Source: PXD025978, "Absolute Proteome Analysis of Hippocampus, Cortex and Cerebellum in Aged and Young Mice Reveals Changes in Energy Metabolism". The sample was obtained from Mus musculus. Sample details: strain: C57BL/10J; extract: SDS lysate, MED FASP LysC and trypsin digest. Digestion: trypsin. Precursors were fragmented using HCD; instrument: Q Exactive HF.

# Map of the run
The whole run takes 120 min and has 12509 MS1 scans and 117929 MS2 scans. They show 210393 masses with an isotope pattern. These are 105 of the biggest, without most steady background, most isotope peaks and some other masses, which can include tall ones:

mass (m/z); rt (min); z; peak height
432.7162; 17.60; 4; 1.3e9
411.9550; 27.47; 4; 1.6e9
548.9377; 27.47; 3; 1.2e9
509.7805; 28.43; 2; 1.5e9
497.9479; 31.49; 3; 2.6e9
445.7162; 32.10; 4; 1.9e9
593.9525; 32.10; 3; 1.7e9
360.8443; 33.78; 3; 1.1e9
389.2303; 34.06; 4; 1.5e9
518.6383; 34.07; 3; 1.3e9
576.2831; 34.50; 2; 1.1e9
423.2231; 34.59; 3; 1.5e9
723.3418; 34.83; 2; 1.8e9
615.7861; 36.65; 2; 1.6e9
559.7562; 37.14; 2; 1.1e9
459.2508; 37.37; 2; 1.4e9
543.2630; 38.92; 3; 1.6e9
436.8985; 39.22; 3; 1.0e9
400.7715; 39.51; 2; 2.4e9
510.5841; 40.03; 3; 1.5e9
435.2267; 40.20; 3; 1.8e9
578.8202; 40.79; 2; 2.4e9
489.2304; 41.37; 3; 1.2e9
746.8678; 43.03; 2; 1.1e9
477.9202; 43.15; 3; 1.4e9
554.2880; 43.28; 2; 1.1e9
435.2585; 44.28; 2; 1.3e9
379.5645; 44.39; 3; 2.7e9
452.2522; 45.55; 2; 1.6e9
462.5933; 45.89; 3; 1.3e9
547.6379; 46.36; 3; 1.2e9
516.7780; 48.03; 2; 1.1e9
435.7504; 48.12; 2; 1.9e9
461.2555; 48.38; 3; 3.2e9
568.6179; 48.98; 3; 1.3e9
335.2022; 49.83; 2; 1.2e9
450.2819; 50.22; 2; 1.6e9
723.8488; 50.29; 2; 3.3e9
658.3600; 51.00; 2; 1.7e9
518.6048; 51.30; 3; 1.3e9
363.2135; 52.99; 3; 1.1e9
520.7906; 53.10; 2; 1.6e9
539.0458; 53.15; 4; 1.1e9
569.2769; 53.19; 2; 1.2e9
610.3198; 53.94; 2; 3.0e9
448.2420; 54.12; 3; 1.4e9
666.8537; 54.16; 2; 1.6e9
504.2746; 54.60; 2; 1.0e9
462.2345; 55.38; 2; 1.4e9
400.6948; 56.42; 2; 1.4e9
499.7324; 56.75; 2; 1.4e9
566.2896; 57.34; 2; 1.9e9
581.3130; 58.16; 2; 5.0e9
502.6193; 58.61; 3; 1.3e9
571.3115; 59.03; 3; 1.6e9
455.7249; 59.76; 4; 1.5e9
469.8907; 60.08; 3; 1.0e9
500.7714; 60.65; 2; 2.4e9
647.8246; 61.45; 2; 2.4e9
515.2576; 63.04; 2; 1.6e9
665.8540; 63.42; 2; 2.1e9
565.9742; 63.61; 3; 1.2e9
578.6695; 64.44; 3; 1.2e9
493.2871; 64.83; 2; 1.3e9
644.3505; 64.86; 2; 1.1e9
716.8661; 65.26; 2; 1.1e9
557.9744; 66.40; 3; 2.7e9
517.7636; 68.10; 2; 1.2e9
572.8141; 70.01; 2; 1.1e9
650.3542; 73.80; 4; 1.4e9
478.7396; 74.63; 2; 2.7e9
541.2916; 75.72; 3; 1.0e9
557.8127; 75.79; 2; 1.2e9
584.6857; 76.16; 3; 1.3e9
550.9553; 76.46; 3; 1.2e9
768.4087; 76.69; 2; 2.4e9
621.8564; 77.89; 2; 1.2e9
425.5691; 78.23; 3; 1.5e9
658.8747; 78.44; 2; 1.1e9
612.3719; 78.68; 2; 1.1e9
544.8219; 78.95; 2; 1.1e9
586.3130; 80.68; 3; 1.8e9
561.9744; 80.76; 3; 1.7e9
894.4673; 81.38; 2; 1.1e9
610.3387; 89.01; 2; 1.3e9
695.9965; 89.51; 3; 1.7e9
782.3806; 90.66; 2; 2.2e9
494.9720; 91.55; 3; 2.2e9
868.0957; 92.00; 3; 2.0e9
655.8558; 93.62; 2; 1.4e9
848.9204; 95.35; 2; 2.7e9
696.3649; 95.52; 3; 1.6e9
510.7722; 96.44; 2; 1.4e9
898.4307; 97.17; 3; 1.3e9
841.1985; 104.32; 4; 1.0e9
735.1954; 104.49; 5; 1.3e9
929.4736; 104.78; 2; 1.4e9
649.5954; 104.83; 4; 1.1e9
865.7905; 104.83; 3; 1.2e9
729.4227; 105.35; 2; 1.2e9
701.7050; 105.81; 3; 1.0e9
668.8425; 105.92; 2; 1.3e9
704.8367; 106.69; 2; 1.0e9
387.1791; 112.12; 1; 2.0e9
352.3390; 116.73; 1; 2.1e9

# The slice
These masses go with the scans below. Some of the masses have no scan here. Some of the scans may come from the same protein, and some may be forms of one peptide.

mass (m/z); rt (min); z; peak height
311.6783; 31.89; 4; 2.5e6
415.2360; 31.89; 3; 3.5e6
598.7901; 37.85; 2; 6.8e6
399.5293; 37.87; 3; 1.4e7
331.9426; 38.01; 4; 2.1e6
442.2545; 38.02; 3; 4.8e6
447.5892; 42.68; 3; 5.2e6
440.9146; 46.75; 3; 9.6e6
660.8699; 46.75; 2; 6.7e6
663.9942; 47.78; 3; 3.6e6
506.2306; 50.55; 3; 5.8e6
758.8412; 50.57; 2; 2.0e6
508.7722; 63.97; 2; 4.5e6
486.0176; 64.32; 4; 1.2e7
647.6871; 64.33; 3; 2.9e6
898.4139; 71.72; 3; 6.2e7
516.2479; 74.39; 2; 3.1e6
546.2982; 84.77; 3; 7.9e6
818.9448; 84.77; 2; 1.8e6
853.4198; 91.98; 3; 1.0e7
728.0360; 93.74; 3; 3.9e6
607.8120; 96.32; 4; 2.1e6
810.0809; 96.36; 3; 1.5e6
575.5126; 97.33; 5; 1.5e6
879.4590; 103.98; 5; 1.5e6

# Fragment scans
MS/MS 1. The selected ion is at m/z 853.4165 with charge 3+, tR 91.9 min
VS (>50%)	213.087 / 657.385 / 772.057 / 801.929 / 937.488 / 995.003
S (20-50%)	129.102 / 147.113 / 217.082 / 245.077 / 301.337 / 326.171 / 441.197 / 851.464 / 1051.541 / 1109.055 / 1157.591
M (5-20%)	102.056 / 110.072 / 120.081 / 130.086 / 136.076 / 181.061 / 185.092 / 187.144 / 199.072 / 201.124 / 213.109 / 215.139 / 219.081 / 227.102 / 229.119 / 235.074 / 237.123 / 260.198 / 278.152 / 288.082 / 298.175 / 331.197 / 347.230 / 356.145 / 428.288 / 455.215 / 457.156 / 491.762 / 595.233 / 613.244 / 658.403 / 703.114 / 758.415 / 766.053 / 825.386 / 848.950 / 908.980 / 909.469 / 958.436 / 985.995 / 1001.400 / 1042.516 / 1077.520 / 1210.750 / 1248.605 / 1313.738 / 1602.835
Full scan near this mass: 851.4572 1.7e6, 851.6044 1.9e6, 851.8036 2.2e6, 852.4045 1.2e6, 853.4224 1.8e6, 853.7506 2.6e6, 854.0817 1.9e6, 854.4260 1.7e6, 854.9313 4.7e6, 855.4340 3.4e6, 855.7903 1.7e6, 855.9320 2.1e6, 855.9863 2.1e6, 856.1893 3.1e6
Interpretation: DEPDIDGDVSSDCPTVRVPLTSLK - 99%
Source protein: WD repeat-containing protein 37 (Wdr37, Q8CBE3)
Fragment assignments: 147.113: y1 +K; 260.198: y2 +L; 347.230: y3 +S; 1210.750: y11; 657.385: y12^2+ +C; 758.415: y14^2+ +SD; 1602.835: y15 +S; 801.929: y15^2+; 851.464: y16^2+ +V; 908.980: y17^2+ +D; 937.488: y18^2+ +G; 995.003: y19^2+ +D; 1051.541: y20^2+ +I; 1109.055: y21^2+ +D; 1157.591: y22^2+ +P; 772.057: y22^3+; 245.077: b2 +DE; 457.156: b4 +PD; 129.102: y1-18; 130.086: y1-17; 985.995: y19-18^2+; 217.082: a2; 185.092: PD-28 internal; 187.144: LT-28 internal; 201.124: TV internal; 213.087: PD internal; 215.139: LT internal; 227.102: EP internal; 229.119: DI internal; 288.082: DGD internal; 298.175: PTV internal; 326.171: PDI internal; 441.197: PDID internal; 455.215: EPDI internal; 613.244: PDIDGD internal; 102.056: imm E

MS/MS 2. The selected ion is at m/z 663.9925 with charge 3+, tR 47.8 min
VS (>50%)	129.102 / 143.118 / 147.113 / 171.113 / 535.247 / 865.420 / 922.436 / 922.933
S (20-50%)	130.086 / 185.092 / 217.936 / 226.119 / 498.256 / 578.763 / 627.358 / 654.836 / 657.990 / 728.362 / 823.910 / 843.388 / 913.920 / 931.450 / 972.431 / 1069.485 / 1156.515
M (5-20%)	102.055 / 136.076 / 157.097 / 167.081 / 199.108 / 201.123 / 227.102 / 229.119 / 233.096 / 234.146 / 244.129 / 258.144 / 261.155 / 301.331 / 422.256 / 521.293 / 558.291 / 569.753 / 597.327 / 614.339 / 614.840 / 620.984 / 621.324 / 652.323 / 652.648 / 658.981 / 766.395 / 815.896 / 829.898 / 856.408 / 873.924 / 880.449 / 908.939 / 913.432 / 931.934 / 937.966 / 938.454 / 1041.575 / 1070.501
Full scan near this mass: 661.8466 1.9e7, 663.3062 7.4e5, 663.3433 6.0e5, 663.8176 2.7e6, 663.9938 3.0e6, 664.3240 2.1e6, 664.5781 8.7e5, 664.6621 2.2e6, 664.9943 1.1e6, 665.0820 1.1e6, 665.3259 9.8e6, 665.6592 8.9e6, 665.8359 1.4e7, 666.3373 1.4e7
Interpretation: EMNERTQEELRELANK - 90%
Source protein: Sarcolemmal membrane-associated protein (Slmap, Q3URD3)
Fragment assignments: 147.113: y1 +K; 261.155: y2 +N; 422.256: y7^2+; 620.984: y15^3+; 829.898: b13^2+; 865.420: b14^2+ +A; 922.436: b15^2+ +N; 129.102: y1-18; 130.086: y1-17; 244.129: y2-17; 856.408: b14-18^2+; 913.432: b15-18^2+; 913.920: b15-17^2+; 102.055: a1; 233.096: a2; 657.990: p-18^3+; 621.324: y15^3+ 13C; 922.933: b15^2+ 13C

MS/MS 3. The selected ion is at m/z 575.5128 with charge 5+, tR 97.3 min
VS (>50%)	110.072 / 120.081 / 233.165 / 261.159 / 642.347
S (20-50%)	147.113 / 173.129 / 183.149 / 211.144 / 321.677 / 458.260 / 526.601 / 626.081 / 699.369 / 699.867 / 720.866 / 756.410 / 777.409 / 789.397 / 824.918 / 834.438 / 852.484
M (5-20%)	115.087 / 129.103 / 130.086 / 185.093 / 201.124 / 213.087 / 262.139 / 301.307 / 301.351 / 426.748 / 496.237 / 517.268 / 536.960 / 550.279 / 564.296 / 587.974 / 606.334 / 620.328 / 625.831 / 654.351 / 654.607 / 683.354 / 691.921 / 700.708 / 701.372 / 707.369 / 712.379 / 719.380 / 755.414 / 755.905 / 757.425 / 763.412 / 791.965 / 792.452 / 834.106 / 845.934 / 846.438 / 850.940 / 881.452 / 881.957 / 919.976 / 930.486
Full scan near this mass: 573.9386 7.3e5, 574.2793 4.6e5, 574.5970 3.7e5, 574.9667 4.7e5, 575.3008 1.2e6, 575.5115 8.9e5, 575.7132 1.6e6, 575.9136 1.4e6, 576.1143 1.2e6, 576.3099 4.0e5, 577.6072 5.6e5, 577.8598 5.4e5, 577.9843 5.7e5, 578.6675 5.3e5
Interpretation: LFLPDGMEARLRSDVIHAPLPSPVDK - 90%
Source protein: Sarcolemmal membrane-associated protein (Slmap, Q3URD3)
Fragment assignments: 147.113: y1 +K; 262.139: y2 +D; 458.260: y4 +PV; 642.347: y6 +PS; 321.677: y6^2+; 852.484: y8 +PL; 426.748: y8^2+; 763.412: y21^3+; 834.106: y23^3+ +PD; 261.159: b2 +LF; 850.940: b15^2+; 129.103: y1-18; 130.086: y1-17; 233.165: a2; 183.149: LP-28 internal; 185.093: PS internal; 211.144: LP internal; 213.087: PD internal; 496.237: PSPVD internal; 110.072: imm H; 120.081: imm F; 834.438: y23^3+ 13C

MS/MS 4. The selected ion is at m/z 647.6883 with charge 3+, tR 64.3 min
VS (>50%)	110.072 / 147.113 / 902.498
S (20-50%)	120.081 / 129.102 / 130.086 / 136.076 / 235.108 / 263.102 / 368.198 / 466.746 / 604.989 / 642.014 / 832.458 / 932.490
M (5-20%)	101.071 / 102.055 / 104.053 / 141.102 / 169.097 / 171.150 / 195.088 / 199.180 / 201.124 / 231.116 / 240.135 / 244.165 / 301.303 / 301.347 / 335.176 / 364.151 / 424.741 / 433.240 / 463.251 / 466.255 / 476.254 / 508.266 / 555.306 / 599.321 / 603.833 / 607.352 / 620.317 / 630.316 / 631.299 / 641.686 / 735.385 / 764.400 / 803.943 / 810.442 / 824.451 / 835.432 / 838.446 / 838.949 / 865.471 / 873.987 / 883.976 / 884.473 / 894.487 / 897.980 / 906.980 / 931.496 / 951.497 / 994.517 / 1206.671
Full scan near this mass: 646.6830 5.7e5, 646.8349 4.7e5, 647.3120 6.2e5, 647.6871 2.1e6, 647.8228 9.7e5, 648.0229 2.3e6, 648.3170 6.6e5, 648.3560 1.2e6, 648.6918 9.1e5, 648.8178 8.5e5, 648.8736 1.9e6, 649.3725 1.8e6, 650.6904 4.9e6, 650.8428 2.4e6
Interpretation: HGVGRIDIVENRFIGMK - 99%
Source protein: Argininosuccinate synthase (Ass1, P16460)
Fragment assignments: 147.113: y1 +K; 335.176: y3 +GM; 865.471: y7; 433.240: y7^2+; 994.517: y8 +E; 1206.671: y10 +IV; 603.833: y10^2+; 824.451: y14^2+; 873.987: y15^2+ +V; 902.498: y16^2+ +G; 195.088: b2 +HG; 735.385: b7; 368.198: b7^2+; 424.741: b8^2+ +I; 803.943: b14^2+; 832.458: b15^2+ +G; 897.980: b16^2+ +M; 129.102: y1-18; 130.086: y1-17; 641.686: p-18^3+; 642.014: p-17^3+; 102.055: imm E; 104.053: imm M; 110.072: imm H; 120.081: imm F

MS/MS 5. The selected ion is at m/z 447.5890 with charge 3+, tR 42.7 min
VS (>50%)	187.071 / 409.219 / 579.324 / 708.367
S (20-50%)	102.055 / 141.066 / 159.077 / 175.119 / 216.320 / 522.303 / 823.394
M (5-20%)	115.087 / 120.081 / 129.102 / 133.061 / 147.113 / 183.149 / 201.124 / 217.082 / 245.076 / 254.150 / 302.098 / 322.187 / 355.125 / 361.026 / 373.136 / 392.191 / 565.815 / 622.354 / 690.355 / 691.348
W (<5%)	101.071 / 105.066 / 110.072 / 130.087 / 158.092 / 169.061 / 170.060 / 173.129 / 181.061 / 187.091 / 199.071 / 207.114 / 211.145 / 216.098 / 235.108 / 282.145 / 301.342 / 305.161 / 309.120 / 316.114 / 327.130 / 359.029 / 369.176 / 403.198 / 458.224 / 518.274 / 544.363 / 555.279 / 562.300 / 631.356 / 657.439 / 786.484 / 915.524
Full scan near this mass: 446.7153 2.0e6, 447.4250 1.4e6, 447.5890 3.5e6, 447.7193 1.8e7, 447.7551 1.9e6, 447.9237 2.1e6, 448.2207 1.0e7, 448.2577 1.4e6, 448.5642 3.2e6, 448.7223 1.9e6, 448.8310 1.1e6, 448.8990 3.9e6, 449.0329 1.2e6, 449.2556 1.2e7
Interpretation: PLSQEELQRIK - 90%
Source protein: CCR4-NOT transcription complex subunit 4 (Cnot4, Q8BT14)
Fragment assignments: 147.113: y1 +K; 544.363: y4 +QRI; 657.439: y5 +L; 786.484: y6 +E; 915.524: y7 +E; 522.303: y8^2+ +Q; 565.815: y9^2+ +S; 622.354: y10^2+ +L; 211.145: b2 +PL; 555.279: b5 +SQE; 129.102: y1-18; 130.087: y1-17; 183.149: a2; 101.071: imm Q; 102.055: imm E

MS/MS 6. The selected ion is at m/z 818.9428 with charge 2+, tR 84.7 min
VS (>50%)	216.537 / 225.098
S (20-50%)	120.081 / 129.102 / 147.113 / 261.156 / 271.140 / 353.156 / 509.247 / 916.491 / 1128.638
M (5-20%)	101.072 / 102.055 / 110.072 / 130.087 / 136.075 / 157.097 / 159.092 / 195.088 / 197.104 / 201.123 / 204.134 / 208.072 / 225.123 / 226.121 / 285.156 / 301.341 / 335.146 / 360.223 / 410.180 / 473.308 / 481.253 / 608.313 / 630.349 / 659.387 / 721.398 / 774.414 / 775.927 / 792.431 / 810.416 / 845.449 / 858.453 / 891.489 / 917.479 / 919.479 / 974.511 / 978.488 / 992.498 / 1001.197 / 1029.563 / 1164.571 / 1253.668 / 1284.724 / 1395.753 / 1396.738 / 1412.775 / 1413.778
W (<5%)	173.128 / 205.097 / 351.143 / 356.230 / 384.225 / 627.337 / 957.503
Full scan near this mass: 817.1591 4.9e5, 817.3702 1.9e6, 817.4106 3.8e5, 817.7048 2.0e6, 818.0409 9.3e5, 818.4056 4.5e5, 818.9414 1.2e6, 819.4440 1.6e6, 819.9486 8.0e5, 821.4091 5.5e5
Interpretation: SHQGVVIAADWLVGGK - 99%
Source protein: WD repeat-containing protein 37 (Wdr37, Q8CBE3)
Fragment assignments: 147.113: y1 +K; 204.134: y2 +G; 261.156: y3 +G; 360.223: y4 +V; 473.308: y5 +L; 659.387: y6 +W; 774.414: y7 +D; 845.449: y8 +A; 916.491: y9 +A; 1029.563: y10 +I; 1128.638: y11 +V; 1284.724: y13 +GV; 1412.775: y14 +Q; 225.098: b2 +SH; 353.156: b3 +Q; 410.180: b4 +G; 509.247: b5 +V; 608.313: b6 +V; 721.398: b7 +I; 792.431: b8 +A; 978.488: b10 +AD; 1164.571: b11 +W; 129.102: y1-18; 130.087: y1-17; 1395.753: y14-17; 335.146: b3-18; 197.104: a2; 481.253: a5; 157.097: GV internal; 285.156: QGV internal; 384.225: QGVV internal; 101.072: imm Q; 110.072: imm H; 159.092: imm W; 1413.778: y14 13C

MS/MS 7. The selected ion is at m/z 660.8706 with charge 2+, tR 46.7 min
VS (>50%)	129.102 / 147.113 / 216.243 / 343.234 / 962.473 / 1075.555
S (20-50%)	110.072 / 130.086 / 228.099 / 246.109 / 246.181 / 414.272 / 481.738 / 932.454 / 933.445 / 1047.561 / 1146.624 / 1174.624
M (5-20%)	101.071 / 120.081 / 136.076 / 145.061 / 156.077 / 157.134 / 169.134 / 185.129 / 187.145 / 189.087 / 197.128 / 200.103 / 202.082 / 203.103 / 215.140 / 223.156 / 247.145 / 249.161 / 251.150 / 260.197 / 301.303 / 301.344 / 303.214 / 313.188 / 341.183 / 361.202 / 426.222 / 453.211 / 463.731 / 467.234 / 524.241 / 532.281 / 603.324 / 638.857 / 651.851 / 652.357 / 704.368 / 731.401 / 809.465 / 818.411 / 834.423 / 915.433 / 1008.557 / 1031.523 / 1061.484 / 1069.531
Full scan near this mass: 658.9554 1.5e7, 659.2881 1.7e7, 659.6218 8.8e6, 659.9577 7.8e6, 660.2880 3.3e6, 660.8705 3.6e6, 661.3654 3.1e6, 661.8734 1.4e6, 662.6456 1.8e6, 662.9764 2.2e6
Interpretation: TTTSRAICQLVK - 99%
Source protein: WD repeat-containing protein 37 (Wdr37, Q8CBE3)
Fragment assignments: 147.113: y1 +K; 246.181: y2 +V; 203.103: b2 +TT; 731.401: b7; 962.473: b9 +CQ; 481.738: b9^2+; 1075.555: b10 +L; 1174.624: b11 +V; 129.102: y1-18; 130.086: y1-17; 1047.561: a10; 1146.624: a11; 652.357: p-17^2+; 101.071: imm Q

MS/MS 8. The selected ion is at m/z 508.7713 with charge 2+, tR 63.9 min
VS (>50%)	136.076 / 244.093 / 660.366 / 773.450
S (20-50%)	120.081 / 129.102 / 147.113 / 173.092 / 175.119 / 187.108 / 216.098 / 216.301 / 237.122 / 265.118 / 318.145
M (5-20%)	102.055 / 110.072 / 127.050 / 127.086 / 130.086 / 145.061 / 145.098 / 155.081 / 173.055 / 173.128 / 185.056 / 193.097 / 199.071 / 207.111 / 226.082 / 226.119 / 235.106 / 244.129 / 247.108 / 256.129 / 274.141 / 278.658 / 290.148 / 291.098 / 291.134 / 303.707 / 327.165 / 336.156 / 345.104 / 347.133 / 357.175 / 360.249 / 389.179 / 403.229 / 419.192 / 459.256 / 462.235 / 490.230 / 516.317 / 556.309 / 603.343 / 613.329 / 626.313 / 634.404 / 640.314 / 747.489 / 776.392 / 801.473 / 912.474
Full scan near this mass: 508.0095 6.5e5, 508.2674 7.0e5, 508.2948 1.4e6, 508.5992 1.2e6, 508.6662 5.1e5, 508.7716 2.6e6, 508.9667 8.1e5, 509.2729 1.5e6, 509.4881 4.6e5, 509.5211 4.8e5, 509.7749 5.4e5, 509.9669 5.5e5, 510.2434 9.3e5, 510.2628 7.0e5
Interpretation: NELGSILDR - 99%
Source protein: Ankyrin repeat domain 29 (Ankrd29, D3YVV3)
Fragment assignments: 175.119: y1 +R; 290.148: y2 +D; 403.229: y3 +L; 516.317: y4 +I; 603.343: y5 +S; 660.366: y6 +G; 773.450: y7 +L; 244.093: b2 +NE; 357.175: b3 +L; 226.082: b2-18; 216.098: a2; 102.055: imm E

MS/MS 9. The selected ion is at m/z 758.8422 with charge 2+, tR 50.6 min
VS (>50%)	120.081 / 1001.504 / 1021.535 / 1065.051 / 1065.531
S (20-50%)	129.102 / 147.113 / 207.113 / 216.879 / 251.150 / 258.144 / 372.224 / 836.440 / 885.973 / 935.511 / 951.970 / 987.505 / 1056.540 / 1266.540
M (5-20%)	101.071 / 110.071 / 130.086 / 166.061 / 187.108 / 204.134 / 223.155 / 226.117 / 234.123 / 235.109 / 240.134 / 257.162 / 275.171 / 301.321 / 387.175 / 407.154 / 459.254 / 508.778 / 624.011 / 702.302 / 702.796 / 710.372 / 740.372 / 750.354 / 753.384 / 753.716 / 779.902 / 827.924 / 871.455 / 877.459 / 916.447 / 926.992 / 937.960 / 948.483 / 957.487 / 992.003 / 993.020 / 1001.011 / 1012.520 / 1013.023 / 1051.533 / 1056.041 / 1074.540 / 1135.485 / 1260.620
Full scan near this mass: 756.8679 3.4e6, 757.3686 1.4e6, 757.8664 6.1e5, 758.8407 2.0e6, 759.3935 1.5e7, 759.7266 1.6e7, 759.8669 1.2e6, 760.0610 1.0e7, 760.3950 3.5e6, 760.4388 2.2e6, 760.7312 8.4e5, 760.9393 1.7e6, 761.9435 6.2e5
Interpretation: LHMDMENLQEEK - 90%
Source protein: Sarcolemmal membrane-associated protein (Slmap, Q3URD3)
Fragment assignments: 147.113: y1 +K; 1135.485: y9; 1266.540: y10 +M; 702.302: y11^2+ +H; 251.150: b2 +LH; 129.102: y1-18; 130.086: y1-17; 258.144: y2-18; 223.155: a2; 101.071: imm Q; 110.071: imm H

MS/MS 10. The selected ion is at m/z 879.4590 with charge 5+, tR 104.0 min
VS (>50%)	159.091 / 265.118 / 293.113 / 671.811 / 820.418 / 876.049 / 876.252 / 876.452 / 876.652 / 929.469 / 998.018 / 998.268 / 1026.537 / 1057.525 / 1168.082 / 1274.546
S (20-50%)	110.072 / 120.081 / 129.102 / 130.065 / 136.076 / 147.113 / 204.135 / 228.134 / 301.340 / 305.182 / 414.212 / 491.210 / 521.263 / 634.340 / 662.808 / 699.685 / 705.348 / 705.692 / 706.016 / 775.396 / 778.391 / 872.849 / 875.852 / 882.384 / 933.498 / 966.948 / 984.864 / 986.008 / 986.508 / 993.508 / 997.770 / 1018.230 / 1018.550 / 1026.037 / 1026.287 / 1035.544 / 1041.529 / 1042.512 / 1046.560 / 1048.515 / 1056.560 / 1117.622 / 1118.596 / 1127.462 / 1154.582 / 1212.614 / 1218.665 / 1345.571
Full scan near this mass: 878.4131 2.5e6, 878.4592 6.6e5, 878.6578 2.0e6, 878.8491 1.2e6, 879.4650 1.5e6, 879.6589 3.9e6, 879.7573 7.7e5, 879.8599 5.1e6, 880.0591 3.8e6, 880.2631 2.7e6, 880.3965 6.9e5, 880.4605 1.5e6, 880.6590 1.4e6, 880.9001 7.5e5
Interpretation: EYIGHRDGIWDVSVTRTQPIVLGTASADHTALLWSIETGK - 90%
Source protein: WD repeat-containing protein 37 (Wdr37, Q8CBE3)
Fragment assignments: 147.113: y1 +K; 204.135: y2 +G; 305.182: y3 +T; 634.340: y6 +SIE; 820.418: y7 +W; 933.498: y8 +L; 1117.622: y10 +AL; 1218.665: y11 +T; 929.469: y18^2+; 986.008: y19^2+ +L; 1035.544: y20^2+ +V; 984.864: y28^3+; 293.113: b2 +EY; 521.263: b9^2+; 671.811: b11^2+ +WD; 1057.525: b18^2+; 705.348: b18^3+; 775.396: b20^3+ +PI; 129.102: y1-18; 1026.537: y20-18^2+; 662.808: b11-18^2+; 1048.515: b18-18^2+; 265.118: a2; 875.852: p-18^5+; 876.049: p-17^5+; 110.072: imm H; 136.076: imm Y; 159.091: imm W; 876.252: p-17^5+ 13C; 876.452: p-17^5+ 13C2; 876.652: p-17^5+ 13C3; 986.508: y19^2+ 13C

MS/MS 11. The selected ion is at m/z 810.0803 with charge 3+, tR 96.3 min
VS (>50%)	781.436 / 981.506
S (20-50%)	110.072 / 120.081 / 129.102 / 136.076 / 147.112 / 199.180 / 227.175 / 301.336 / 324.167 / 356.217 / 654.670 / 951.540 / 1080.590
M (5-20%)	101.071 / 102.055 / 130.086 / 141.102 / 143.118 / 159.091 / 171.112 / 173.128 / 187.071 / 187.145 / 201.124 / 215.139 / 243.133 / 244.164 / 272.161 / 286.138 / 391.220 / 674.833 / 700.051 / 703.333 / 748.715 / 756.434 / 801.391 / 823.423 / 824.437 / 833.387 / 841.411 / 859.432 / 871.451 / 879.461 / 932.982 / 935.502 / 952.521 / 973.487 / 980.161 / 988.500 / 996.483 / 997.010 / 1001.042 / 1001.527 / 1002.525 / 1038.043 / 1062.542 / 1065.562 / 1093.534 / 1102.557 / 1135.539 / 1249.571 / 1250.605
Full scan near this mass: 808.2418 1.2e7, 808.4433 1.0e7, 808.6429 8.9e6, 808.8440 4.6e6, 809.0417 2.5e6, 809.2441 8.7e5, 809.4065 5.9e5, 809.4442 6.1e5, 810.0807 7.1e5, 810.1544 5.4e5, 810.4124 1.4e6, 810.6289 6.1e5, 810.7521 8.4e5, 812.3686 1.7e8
Interpretation: SVHITFSSFENVEGLPAFRYK - 90%
Source protein: Lysosome membrane protein 2 (Scarb2, O35114)
Fragment assignments: 147.112: y1 +K; 781.436: y6; 391.220: y6^2+; 951.540: y8 +GL; 1080.590: y9 +E; 996.483: y17^2+; 324.167: b3 +SVH; 859.432: b8; 1135.539: b10 +FE; 1249.571: b11 +N; 674.833: b12^2+ +V; 129.102: y1-18; 130.086: y1-17; 841.411: b8-18; 988.500: b9-18; 286.138: VEG internal; 102.055: imm E; 110.072: imm H; 120.081: imm F; 136.076: imm Y

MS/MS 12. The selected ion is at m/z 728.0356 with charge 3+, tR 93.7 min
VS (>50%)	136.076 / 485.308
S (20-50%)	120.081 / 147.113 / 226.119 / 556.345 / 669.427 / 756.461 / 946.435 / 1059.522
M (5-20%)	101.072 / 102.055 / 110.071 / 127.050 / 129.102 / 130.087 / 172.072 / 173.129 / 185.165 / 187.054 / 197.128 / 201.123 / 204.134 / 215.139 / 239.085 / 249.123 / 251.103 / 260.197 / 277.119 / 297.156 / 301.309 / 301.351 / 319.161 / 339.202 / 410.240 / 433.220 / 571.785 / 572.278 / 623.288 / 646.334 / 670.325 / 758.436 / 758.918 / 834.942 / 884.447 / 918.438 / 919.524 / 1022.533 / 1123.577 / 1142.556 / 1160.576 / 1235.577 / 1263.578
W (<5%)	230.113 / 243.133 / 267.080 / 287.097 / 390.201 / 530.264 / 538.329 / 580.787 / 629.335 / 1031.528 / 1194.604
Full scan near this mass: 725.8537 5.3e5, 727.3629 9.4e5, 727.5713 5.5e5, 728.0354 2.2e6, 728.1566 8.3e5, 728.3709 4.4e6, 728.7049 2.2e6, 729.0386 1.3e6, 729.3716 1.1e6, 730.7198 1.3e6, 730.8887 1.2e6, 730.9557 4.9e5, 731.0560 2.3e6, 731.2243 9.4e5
Interpretation: GNDQVRFELTCYSLAPQIK - 99%
Source protein: Argininosuccinate synthase (Ass1, P16460)
Fragment assignments: 147.113: y1 +K; 260.197: y2 +I; 485.308: y4 +PQ; 556.345: y5 +A; 669.427: y6 +L; 756.461: y7 +S; 919.524: y8 +Y; 1022.533: y9 +C; 1123.577: y10 +T; 834.942: y14^2+; 172.072: b2 +GN; 287.097: b3 +D; 670.325: b6 +QVR; 946.435: b8 +FE; 1059.522: b9 +L; 530.264: b9^2+; 1160.576: b10 +T; 580.787: b10^2+; 1263.578: b11 +C; 129.102: y1-18; 130.087: y1-17; 1142.556: b10-18; 571.785: b10-18^2+; 572.278: b10-17^2+; 623.288: b11-18^2+; 918.438: a8; 1031.528: a9; 1235.577: a11; 173.129: SL-28 internal; 197.128: LT-18 internal; 201.123: SL internal; 215.139: LT internal; 226.119: PQ internal; 239.085: CY-28 internal; 243.133: EL internal; 249.123: FE-28 internal; 251.103: YS internal; 267.080: CY internal; 277.119: FE internal; 297.156: APQ internal; 339.202: PQI internal; 390.201: FEL internal; 410.240: LAPQ internal; 433.220: RFE internal; 101.072: imm Q; 102.055: imm E; 120.081: imm F; 136.076: imm Y

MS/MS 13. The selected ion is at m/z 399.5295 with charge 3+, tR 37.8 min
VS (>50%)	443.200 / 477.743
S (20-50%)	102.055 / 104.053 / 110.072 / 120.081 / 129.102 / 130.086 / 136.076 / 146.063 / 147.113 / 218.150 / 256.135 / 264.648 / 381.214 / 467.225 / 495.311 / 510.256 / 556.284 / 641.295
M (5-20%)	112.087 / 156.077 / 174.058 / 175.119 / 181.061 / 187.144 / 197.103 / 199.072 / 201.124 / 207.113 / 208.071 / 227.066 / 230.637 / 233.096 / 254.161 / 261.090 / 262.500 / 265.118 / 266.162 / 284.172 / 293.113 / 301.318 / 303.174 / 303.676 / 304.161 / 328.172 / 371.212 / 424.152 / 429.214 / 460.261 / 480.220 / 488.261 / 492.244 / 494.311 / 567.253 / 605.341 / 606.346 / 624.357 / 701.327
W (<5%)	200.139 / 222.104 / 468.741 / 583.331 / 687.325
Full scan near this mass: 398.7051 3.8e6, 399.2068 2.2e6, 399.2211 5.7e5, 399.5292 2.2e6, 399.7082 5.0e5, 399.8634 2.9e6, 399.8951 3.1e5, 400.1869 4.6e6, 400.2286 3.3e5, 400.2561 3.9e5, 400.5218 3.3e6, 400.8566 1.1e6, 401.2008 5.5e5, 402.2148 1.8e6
Interpretation: GRNDLMEYAK - 99%
Source protein: Argininosuccinate synthase (Ass1, P16460)
Fragment assignments: 147.113: y1 +K; 218.150: y2 +A; 381.214: y3 +Y; 510.256: y4 +E; 641.295: y5 +M; 328.172: b3 +GRN; 443.200: b4 +D; 222.104: b4^2+; 556.284: b5 +L; 687.325: b6 +M; 129.102: y1-18; 130.086: y1-17; 200.139: y2-18; 201.124: y2-17; 492.244: y4-18; 197.103: b2-17; 156.077: b3-17^2+; 424.152: MEY internal; 102.055: imm E; 104.053: imm M; 112.087: imm R-17; 136.076: imm Y

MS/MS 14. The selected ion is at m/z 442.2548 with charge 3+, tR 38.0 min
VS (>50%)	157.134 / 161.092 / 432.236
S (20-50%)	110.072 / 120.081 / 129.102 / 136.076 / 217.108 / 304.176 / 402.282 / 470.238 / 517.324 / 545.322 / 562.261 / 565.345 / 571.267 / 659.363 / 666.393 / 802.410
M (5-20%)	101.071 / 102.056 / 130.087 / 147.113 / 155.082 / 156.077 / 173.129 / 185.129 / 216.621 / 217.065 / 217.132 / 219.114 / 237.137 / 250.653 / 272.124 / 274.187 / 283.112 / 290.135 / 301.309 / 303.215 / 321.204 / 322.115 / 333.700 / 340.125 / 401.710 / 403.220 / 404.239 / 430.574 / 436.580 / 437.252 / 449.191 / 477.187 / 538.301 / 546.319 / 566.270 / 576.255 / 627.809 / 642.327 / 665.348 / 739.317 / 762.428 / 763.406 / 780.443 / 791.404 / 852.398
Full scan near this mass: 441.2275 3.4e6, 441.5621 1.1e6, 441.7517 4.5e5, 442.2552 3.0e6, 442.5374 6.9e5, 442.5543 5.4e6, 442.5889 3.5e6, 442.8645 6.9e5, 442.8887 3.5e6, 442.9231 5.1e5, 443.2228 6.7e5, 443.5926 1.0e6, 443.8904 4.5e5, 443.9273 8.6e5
Interpretation: RFQINTYVRK - 99%
Source protein: Lysosome membrane protein 2 (Scarb2, O35114)
Fragment assignments: 147.113: y1 +K; 303.215: y2 +R; 402.282: y3 +V; 565.345: y4 +Y; 666.393: y5 +T; 333.700: y5^2+; 780.443: y6 +N; 304.176: b2 +RF; 432.236: b3 +Q; 216.621: b3^2+; 545.322: b4 +I; 659.363: b5 +N; 129.102: y1-18; 130.087: y1-17; 762.428: y6-18; 763.406: y6-17; 404.239: a3; 517.324: a4; 436.580: p-17^3+; 101.071: imm Q; 120.081: imm F; 136.076: imm Y

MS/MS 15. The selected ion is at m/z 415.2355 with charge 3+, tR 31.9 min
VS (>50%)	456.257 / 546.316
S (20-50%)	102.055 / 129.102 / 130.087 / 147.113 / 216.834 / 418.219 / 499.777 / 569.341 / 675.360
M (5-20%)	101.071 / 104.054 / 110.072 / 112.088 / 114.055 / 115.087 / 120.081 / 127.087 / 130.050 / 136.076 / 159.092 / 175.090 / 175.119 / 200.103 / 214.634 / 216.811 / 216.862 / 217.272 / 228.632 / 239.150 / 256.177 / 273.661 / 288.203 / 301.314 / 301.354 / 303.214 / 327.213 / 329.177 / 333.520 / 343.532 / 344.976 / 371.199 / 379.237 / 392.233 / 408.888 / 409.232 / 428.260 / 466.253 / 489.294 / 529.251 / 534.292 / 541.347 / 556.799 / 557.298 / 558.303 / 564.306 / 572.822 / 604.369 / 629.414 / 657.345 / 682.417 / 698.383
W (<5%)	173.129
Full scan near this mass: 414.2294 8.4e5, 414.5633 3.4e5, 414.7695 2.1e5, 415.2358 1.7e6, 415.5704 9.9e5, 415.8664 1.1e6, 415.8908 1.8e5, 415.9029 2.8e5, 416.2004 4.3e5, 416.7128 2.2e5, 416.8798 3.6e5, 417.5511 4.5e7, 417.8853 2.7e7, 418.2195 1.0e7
Interpretation: VRAELEGWRK - 99%
Source protein: Sarcolemmal membrane-associated protein (Slmap, Q3URD3)
Fragment assignments: 147.113: y1 +K; 303.214: y2 +R; 489.294: y3 +W; 546.316: y4 +G; 273.661: y4^2+; 675.360: y5 +E; 256.177: b2 +VR; 327.213: b3 +A; 456.257: b4 +E; 228.632: b4^2+; 569.341: b5 +L; 698.383: b6 +E; 129.102: y1-18; 130.087: y1-17; 657.345: y5-18; 329.177: y5-18^2+; 564.306: y9-17^2+; 239.150: b2-17; 120.081: b2-17^2+; 428.260: a4; 541.347: a5; 409.232: p-18^3+; 529.251: EGWR internal; 102.055: imm E; 112.088: imm R-17; 159.092: imm W

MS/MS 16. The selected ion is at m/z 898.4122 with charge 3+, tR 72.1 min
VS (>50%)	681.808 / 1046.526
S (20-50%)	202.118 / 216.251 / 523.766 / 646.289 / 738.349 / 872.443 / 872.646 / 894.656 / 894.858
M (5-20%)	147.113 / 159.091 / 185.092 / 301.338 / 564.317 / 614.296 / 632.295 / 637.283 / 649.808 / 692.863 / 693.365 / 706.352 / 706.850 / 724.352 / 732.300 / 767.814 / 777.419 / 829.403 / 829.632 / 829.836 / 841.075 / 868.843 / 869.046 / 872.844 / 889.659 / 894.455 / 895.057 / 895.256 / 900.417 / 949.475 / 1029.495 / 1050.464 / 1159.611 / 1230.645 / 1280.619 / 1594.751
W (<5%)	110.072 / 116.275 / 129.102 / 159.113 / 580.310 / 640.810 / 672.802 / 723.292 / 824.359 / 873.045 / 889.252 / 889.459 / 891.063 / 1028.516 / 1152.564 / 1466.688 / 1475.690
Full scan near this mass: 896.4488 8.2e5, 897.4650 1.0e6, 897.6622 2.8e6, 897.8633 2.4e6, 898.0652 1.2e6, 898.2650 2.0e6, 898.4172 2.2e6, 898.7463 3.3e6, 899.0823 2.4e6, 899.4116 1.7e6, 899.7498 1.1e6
Interpretation: unidentified

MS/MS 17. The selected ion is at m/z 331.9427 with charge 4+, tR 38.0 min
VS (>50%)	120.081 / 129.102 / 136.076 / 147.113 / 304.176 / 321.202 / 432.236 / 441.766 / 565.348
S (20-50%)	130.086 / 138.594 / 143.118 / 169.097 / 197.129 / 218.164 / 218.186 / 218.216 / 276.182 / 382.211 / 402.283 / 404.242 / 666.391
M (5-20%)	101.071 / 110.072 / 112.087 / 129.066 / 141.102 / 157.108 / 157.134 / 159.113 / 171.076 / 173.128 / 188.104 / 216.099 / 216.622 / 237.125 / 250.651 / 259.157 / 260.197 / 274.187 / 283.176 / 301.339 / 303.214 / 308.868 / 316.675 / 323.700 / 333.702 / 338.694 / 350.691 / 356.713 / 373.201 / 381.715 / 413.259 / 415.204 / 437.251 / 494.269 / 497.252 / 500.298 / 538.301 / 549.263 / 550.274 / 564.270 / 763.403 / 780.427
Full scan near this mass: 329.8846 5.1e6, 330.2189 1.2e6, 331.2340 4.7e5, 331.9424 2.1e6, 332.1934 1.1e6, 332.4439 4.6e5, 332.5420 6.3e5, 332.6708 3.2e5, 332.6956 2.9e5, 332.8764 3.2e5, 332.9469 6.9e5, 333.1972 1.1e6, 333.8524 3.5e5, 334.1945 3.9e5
Same neutral mass as scan 14, at another charge and at about the same time. Recurring here: scan 14's b3, b3^2+, y1, y2, y3, y4, y5 and y5^2+.
Interpretation: RFQINTYVRK - 99%
Source protein: Lysosome membrane protein 2 (Scarb2, O35114)
Fragment assignments: 147.113: y1 +K; 303.214: y2 +R; 402.283: y3 +V; 565.348: y4 +Y; 283.176: y4^2+; 666.391: y5 +T; 333.702: y5^2+; 304.176: b2 +RF; 432.236: b3 +Q; 216.622: b3^2+; 129.102: y1-18; 130.086: y1-17; 763.403: y6-17; 381.715: y6-18^2+; 382.211: y6-17^2+; 415.204: b3-17; 276.182: a2; 404.242: a3; 188.104: NT-28 internal; 216.099: NT internal; 101.071: imm Q; 112.087: imm R-17; 120.081: imm F; 136.076: imm Y

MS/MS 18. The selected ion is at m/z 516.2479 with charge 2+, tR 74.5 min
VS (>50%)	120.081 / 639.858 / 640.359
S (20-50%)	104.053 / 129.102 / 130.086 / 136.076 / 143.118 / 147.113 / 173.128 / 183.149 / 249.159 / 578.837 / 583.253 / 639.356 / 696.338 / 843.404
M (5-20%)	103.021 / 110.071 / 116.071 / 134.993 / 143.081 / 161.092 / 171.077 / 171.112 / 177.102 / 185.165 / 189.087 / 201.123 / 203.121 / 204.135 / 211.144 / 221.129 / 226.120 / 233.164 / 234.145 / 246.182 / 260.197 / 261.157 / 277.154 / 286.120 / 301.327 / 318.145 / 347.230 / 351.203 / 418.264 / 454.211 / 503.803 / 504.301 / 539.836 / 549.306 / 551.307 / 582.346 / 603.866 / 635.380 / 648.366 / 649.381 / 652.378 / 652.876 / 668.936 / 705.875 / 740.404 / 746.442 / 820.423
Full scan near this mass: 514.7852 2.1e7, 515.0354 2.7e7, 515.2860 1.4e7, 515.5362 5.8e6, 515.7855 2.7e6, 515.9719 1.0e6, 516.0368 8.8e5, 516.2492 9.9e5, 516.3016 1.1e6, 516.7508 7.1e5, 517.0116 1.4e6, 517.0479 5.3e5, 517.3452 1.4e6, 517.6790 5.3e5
Interpretation: STFIECFGK - 99%
Source protein: Methylmalonic aciduria type A homolog, mitochondrial (Mmaa, Q8C7H1)
Fragment assignments: 147.113: y1 +K; 204.135: y2 +G; 351.203: y3 +F; 454.211: y4 +C; 583.253: y5 +E; 696.338: y6 +I; 843.404: y7 +F; 189.087: b2 +ST; 129.102: y1-18; 130.086: y1-17; 171.077: b2-18; 318.145: b3-18; 161.092: a2; 120.081: imm F

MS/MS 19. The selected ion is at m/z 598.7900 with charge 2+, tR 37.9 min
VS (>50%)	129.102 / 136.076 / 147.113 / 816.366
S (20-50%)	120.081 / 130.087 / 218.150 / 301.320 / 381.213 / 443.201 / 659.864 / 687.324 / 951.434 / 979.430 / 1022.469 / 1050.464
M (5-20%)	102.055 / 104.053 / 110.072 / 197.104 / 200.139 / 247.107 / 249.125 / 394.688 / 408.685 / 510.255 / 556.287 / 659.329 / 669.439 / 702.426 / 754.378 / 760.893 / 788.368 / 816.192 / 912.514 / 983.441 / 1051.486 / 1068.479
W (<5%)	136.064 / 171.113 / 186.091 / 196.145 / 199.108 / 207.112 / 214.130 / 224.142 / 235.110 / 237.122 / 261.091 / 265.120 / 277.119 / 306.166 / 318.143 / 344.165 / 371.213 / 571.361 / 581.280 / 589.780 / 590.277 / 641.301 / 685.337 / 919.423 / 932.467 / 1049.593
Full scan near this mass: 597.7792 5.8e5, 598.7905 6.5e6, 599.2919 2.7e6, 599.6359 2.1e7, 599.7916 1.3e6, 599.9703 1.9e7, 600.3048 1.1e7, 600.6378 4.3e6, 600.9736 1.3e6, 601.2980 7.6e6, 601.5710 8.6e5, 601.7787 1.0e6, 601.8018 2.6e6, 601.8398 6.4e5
The same neutral mass as scan 13, at another charge and at about the same time. The peaks in common include that scan's b4, b5, b6, y1, y2, y3, y4 and y5.
Interpretation: GRNDLMEYAK - 99%
Source protein: Argininosuccinate synthase (Ass1, P16460)
Fragment assignments: 147.113: y1 +K; 218.150: y2 +A; 381.213: y3 +Y; 510.255: y4 +E; 641.301: y5 +M; 754.378: y6 +L; 983.441: y8 +ND; 214.130: b2 +GR; 443.201: b4 +ND; 556.287: b5 +L; 687.324: b6 +M; 344.165: b6^2+; 816.366: b7 +E; 408.685: b7^2+; 979.430: b8 +Y; 1050.464: b9 +A; 129.102: y1-18; 130.087: y1-17; 200.139: y2-18; 197.104: b2-17; 659.329: a6; 788.368: a7; 951.434: a8; 1022.469: a9; 589.780: p-18^2+; 590.277: p-17^2+; 207.112: YA-28 internal; 235.110: YA internal; 261.091: ME internal; 102.055: imm E; 104.053: imm M; 136.076: imm Y

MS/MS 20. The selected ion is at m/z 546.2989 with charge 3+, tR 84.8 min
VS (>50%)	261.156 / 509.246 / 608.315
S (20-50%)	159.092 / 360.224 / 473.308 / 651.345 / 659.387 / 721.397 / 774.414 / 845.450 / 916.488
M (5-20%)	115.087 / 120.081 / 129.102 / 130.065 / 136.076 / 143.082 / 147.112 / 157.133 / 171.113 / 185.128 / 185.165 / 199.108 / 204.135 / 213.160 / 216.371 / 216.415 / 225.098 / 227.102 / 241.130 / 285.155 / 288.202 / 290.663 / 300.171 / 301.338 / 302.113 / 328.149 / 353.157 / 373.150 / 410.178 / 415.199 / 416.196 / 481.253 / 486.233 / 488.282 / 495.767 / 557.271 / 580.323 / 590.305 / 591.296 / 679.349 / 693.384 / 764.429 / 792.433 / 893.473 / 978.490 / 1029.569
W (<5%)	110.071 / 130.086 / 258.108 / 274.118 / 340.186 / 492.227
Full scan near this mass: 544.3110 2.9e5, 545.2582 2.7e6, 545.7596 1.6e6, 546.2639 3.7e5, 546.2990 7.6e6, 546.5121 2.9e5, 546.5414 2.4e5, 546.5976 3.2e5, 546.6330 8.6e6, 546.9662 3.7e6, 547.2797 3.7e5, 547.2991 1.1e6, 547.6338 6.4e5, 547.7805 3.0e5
Same neutral mass as scan 6, in a different charge state and at about the same time. Recurring here: scan 6's y3, y4, y5, y6, y7, y8, y9 and y10.
Interpretation: SHQGVVIAADWLVGGK - 99%
Source protein: WD repeat-containing protein 37 (Wdr37, Q8CBE3)
Fragment assignments: 147.112: y1 +K; 204.135: y2 +G; 261.156: y3 +G; 360.224: y4 +V; 473.308: y5 +L; 659.387: y6 +W; 774.414: y7 +D; 845.450: y8 +A; 916.488: y9 +A; 1029.569: y10 +I; 225.098: b2 +SH; 353.157: b3 +Q; 410.178: b4 +G; 509.246: b5 +V; 608.315: b6 +V; 721.397: b7 +I; 792.433: b8 +A; 978.490: b10 +AD; 129.102: y1-18; 130.086: y1-17; 590.305: b6-18; 481.253: a5; 580.323: a6; 115.087: AA-28 internal; 143.082: AA internal; 157.133: IA-28 internal; 185.128: IA internal; 185.165: VI-28 internal; 213.160: VI internal; 258.108: AAD internal; 274.118: DW-28 internal; 285.155: QGV internal; 300.171: WL internal; 302.113: DW internal; 373.150: ADW internal; 415.199: DWL internal; 486.233: ADWL internal; 110.071: imm H; 159.092: imm W

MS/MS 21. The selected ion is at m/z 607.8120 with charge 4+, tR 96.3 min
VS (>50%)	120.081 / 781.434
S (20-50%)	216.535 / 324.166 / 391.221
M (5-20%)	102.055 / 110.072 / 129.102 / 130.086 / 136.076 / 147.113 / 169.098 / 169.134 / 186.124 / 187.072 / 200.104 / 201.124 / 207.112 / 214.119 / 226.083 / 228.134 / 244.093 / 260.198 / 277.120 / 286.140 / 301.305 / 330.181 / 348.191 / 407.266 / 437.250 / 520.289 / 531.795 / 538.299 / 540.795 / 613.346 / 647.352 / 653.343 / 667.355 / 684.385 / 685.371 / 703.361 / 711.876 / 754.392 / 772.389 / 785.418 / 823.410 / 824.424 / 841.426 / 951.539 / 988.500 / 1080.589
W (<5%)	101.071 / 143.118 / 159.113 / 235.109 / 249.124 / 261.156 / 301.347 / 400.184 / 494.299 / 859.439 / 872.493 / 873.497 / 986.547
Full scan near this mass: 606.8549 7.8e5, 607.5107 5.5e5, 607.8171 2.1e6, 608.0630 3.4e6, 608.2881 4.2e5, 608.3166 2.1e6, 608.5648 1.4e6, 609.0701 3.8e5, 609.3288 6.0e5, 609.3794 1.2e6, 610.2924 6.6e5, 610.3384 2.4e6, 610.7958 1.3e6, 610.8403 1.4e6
The same neutral mass as scan 11, in a different charge state and at about the same time. Shared peaks include scan 11's b3, b8, y1, y6, y6^2+, y8 and y9.
Interpretation: SVHITFSSFENVEGLPAFRYK - 99%
Source protein: Lysosome membrane protein 2 (Scarb2, O35114)
Fragment assignments: 147.113: y1 +K; 613.346: y4 +FRY; 684.385: y5 +A; 781.434: y6 +P; 391.221: y6^2+; 951.539: y8 +GL; 1080.589: y9 +E; 540.795: y9^2+; 647.352: y11^2+ +NV; 711.876: y12^2+ +E; 785.418: y13^2+ +F; 324.166: b3 +SVH; 437.250: b4 +I; 538.299: b5 +T; 685.371: b6 +F; 772.389: b7 +S; 859.439: b8 +S; 129.102: y1-18; 130.086: y1-17; 531.795: y9-18^2+; 703.361: y12-17^2+; 169.098: b2-18; 520.289: b5-18; 667.355: b6-18; 754.392: b7-18; 841.426: b8-18; 988.500: b9-18; 159.113: a2; 186.124: NV-28 internal; 187.072: EG internal; 207.112: FS-28 internal; 214.119: NV internal; 226.083: EN-18 internal; 235.109: FS internal; 244.093: EN internal; 249.124: TF internal; 277.120: FE internal; 286.140: VEG internal; 400.184: NVEG internal; 102.055: imm E; 110.072: imm H; 120.081: imm F; 136.076: imm Y

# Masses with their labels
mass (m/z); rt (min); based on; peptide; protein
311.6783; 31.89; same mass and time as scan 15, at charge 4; VRAELEGWRK; Slmap
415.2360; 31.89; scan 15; VRAELEGWRK; Slmap
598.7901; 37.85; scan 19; GRNDLMEYAK; Ass1
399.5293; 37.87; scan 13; GRNDLMEYAK; Ass1
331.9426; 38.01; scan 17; RFQINTYVRK; Scarb2
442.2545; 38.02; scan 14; RFQINTYVRK; Scarb2
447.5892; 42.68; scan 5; PLSQEELQRIK; Cnot4
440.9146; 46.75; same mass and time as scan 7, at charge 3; TTTSRAICQLVK; Wdr37
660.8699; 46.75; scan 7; TTTSRAICQLVK; Wdr37
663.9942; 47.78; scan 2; EMNERTQEELRELANK; Slmap
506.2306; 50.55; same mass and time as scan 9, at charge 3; LHMDMENLQEEK; Slmap
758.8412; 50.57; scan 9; LHMDMENLQEEK; Slmap
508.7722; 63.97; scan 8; NELGSILDR; Ankrd29
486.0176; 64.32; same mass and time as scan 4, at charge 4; HGVGRIDIVENRFIGMK; Ass1
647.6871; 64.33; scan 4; HGVGRIDIVENRFIGMK; Ass1
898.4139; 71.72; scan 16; unknown; -
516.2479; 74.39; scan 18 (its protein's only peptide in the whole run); STFIECFGK; Mmaa (rests on one peptide)
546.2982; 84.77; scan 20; SHQGVVIAADWLVGGK; Wdr37
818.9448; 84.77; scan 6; SHQGVVIAADWLVGGK; Wdr37
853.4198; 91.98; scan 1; DEPDIDGDVSSDCPTVRVPLTSLK; Wdr37
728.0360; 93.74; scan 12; GNDQVRFELTCYSLAPQIK; Ass1
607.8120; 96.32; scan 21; SVHITFSSFENVEGLPAFRYK; Scarb2
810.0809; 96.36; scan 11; SVHITFSSFENVEGLPAFRYK; Scarb2
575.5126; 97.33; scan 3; LFLPDGMEARLRSDVIHAPLPSPVDK; Slmap
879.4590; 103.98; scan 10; EYIGHRDGIWDVSVTRTQPIVLGTASADHTALLWSIETGK; Wdr37

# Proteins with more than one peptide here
- Scans 1, 6, 7, 10 and 20: 4 peptides of WD repeat-containing protein 37 (Wdr37, Q8CBE3). These scans cover residues 139-190 and 257-296 of its 496 residues.
- Scans 2, 3, 9 and 15: 4 peptides of Sarcolemmal membrane-associated protein (Slmap, Q3URD3). These scans cover residues 127-152, 291-306, 572-583 and 629-638 of its 845 residues.
- Scans 4, 12, 13 and 19: 3 peptides of Argininosuccinate synthase (Ass1, P16460). These scans cover residues 122-140, 156-165 and 261-277 of its 412 residues.
- Scans 11, 14, 17 and 21: 2 peptides of Lysosome membrane protein 2 (Scarb2, O35114). These scans cover residues 276-296 and 382-391 of its 478 residues.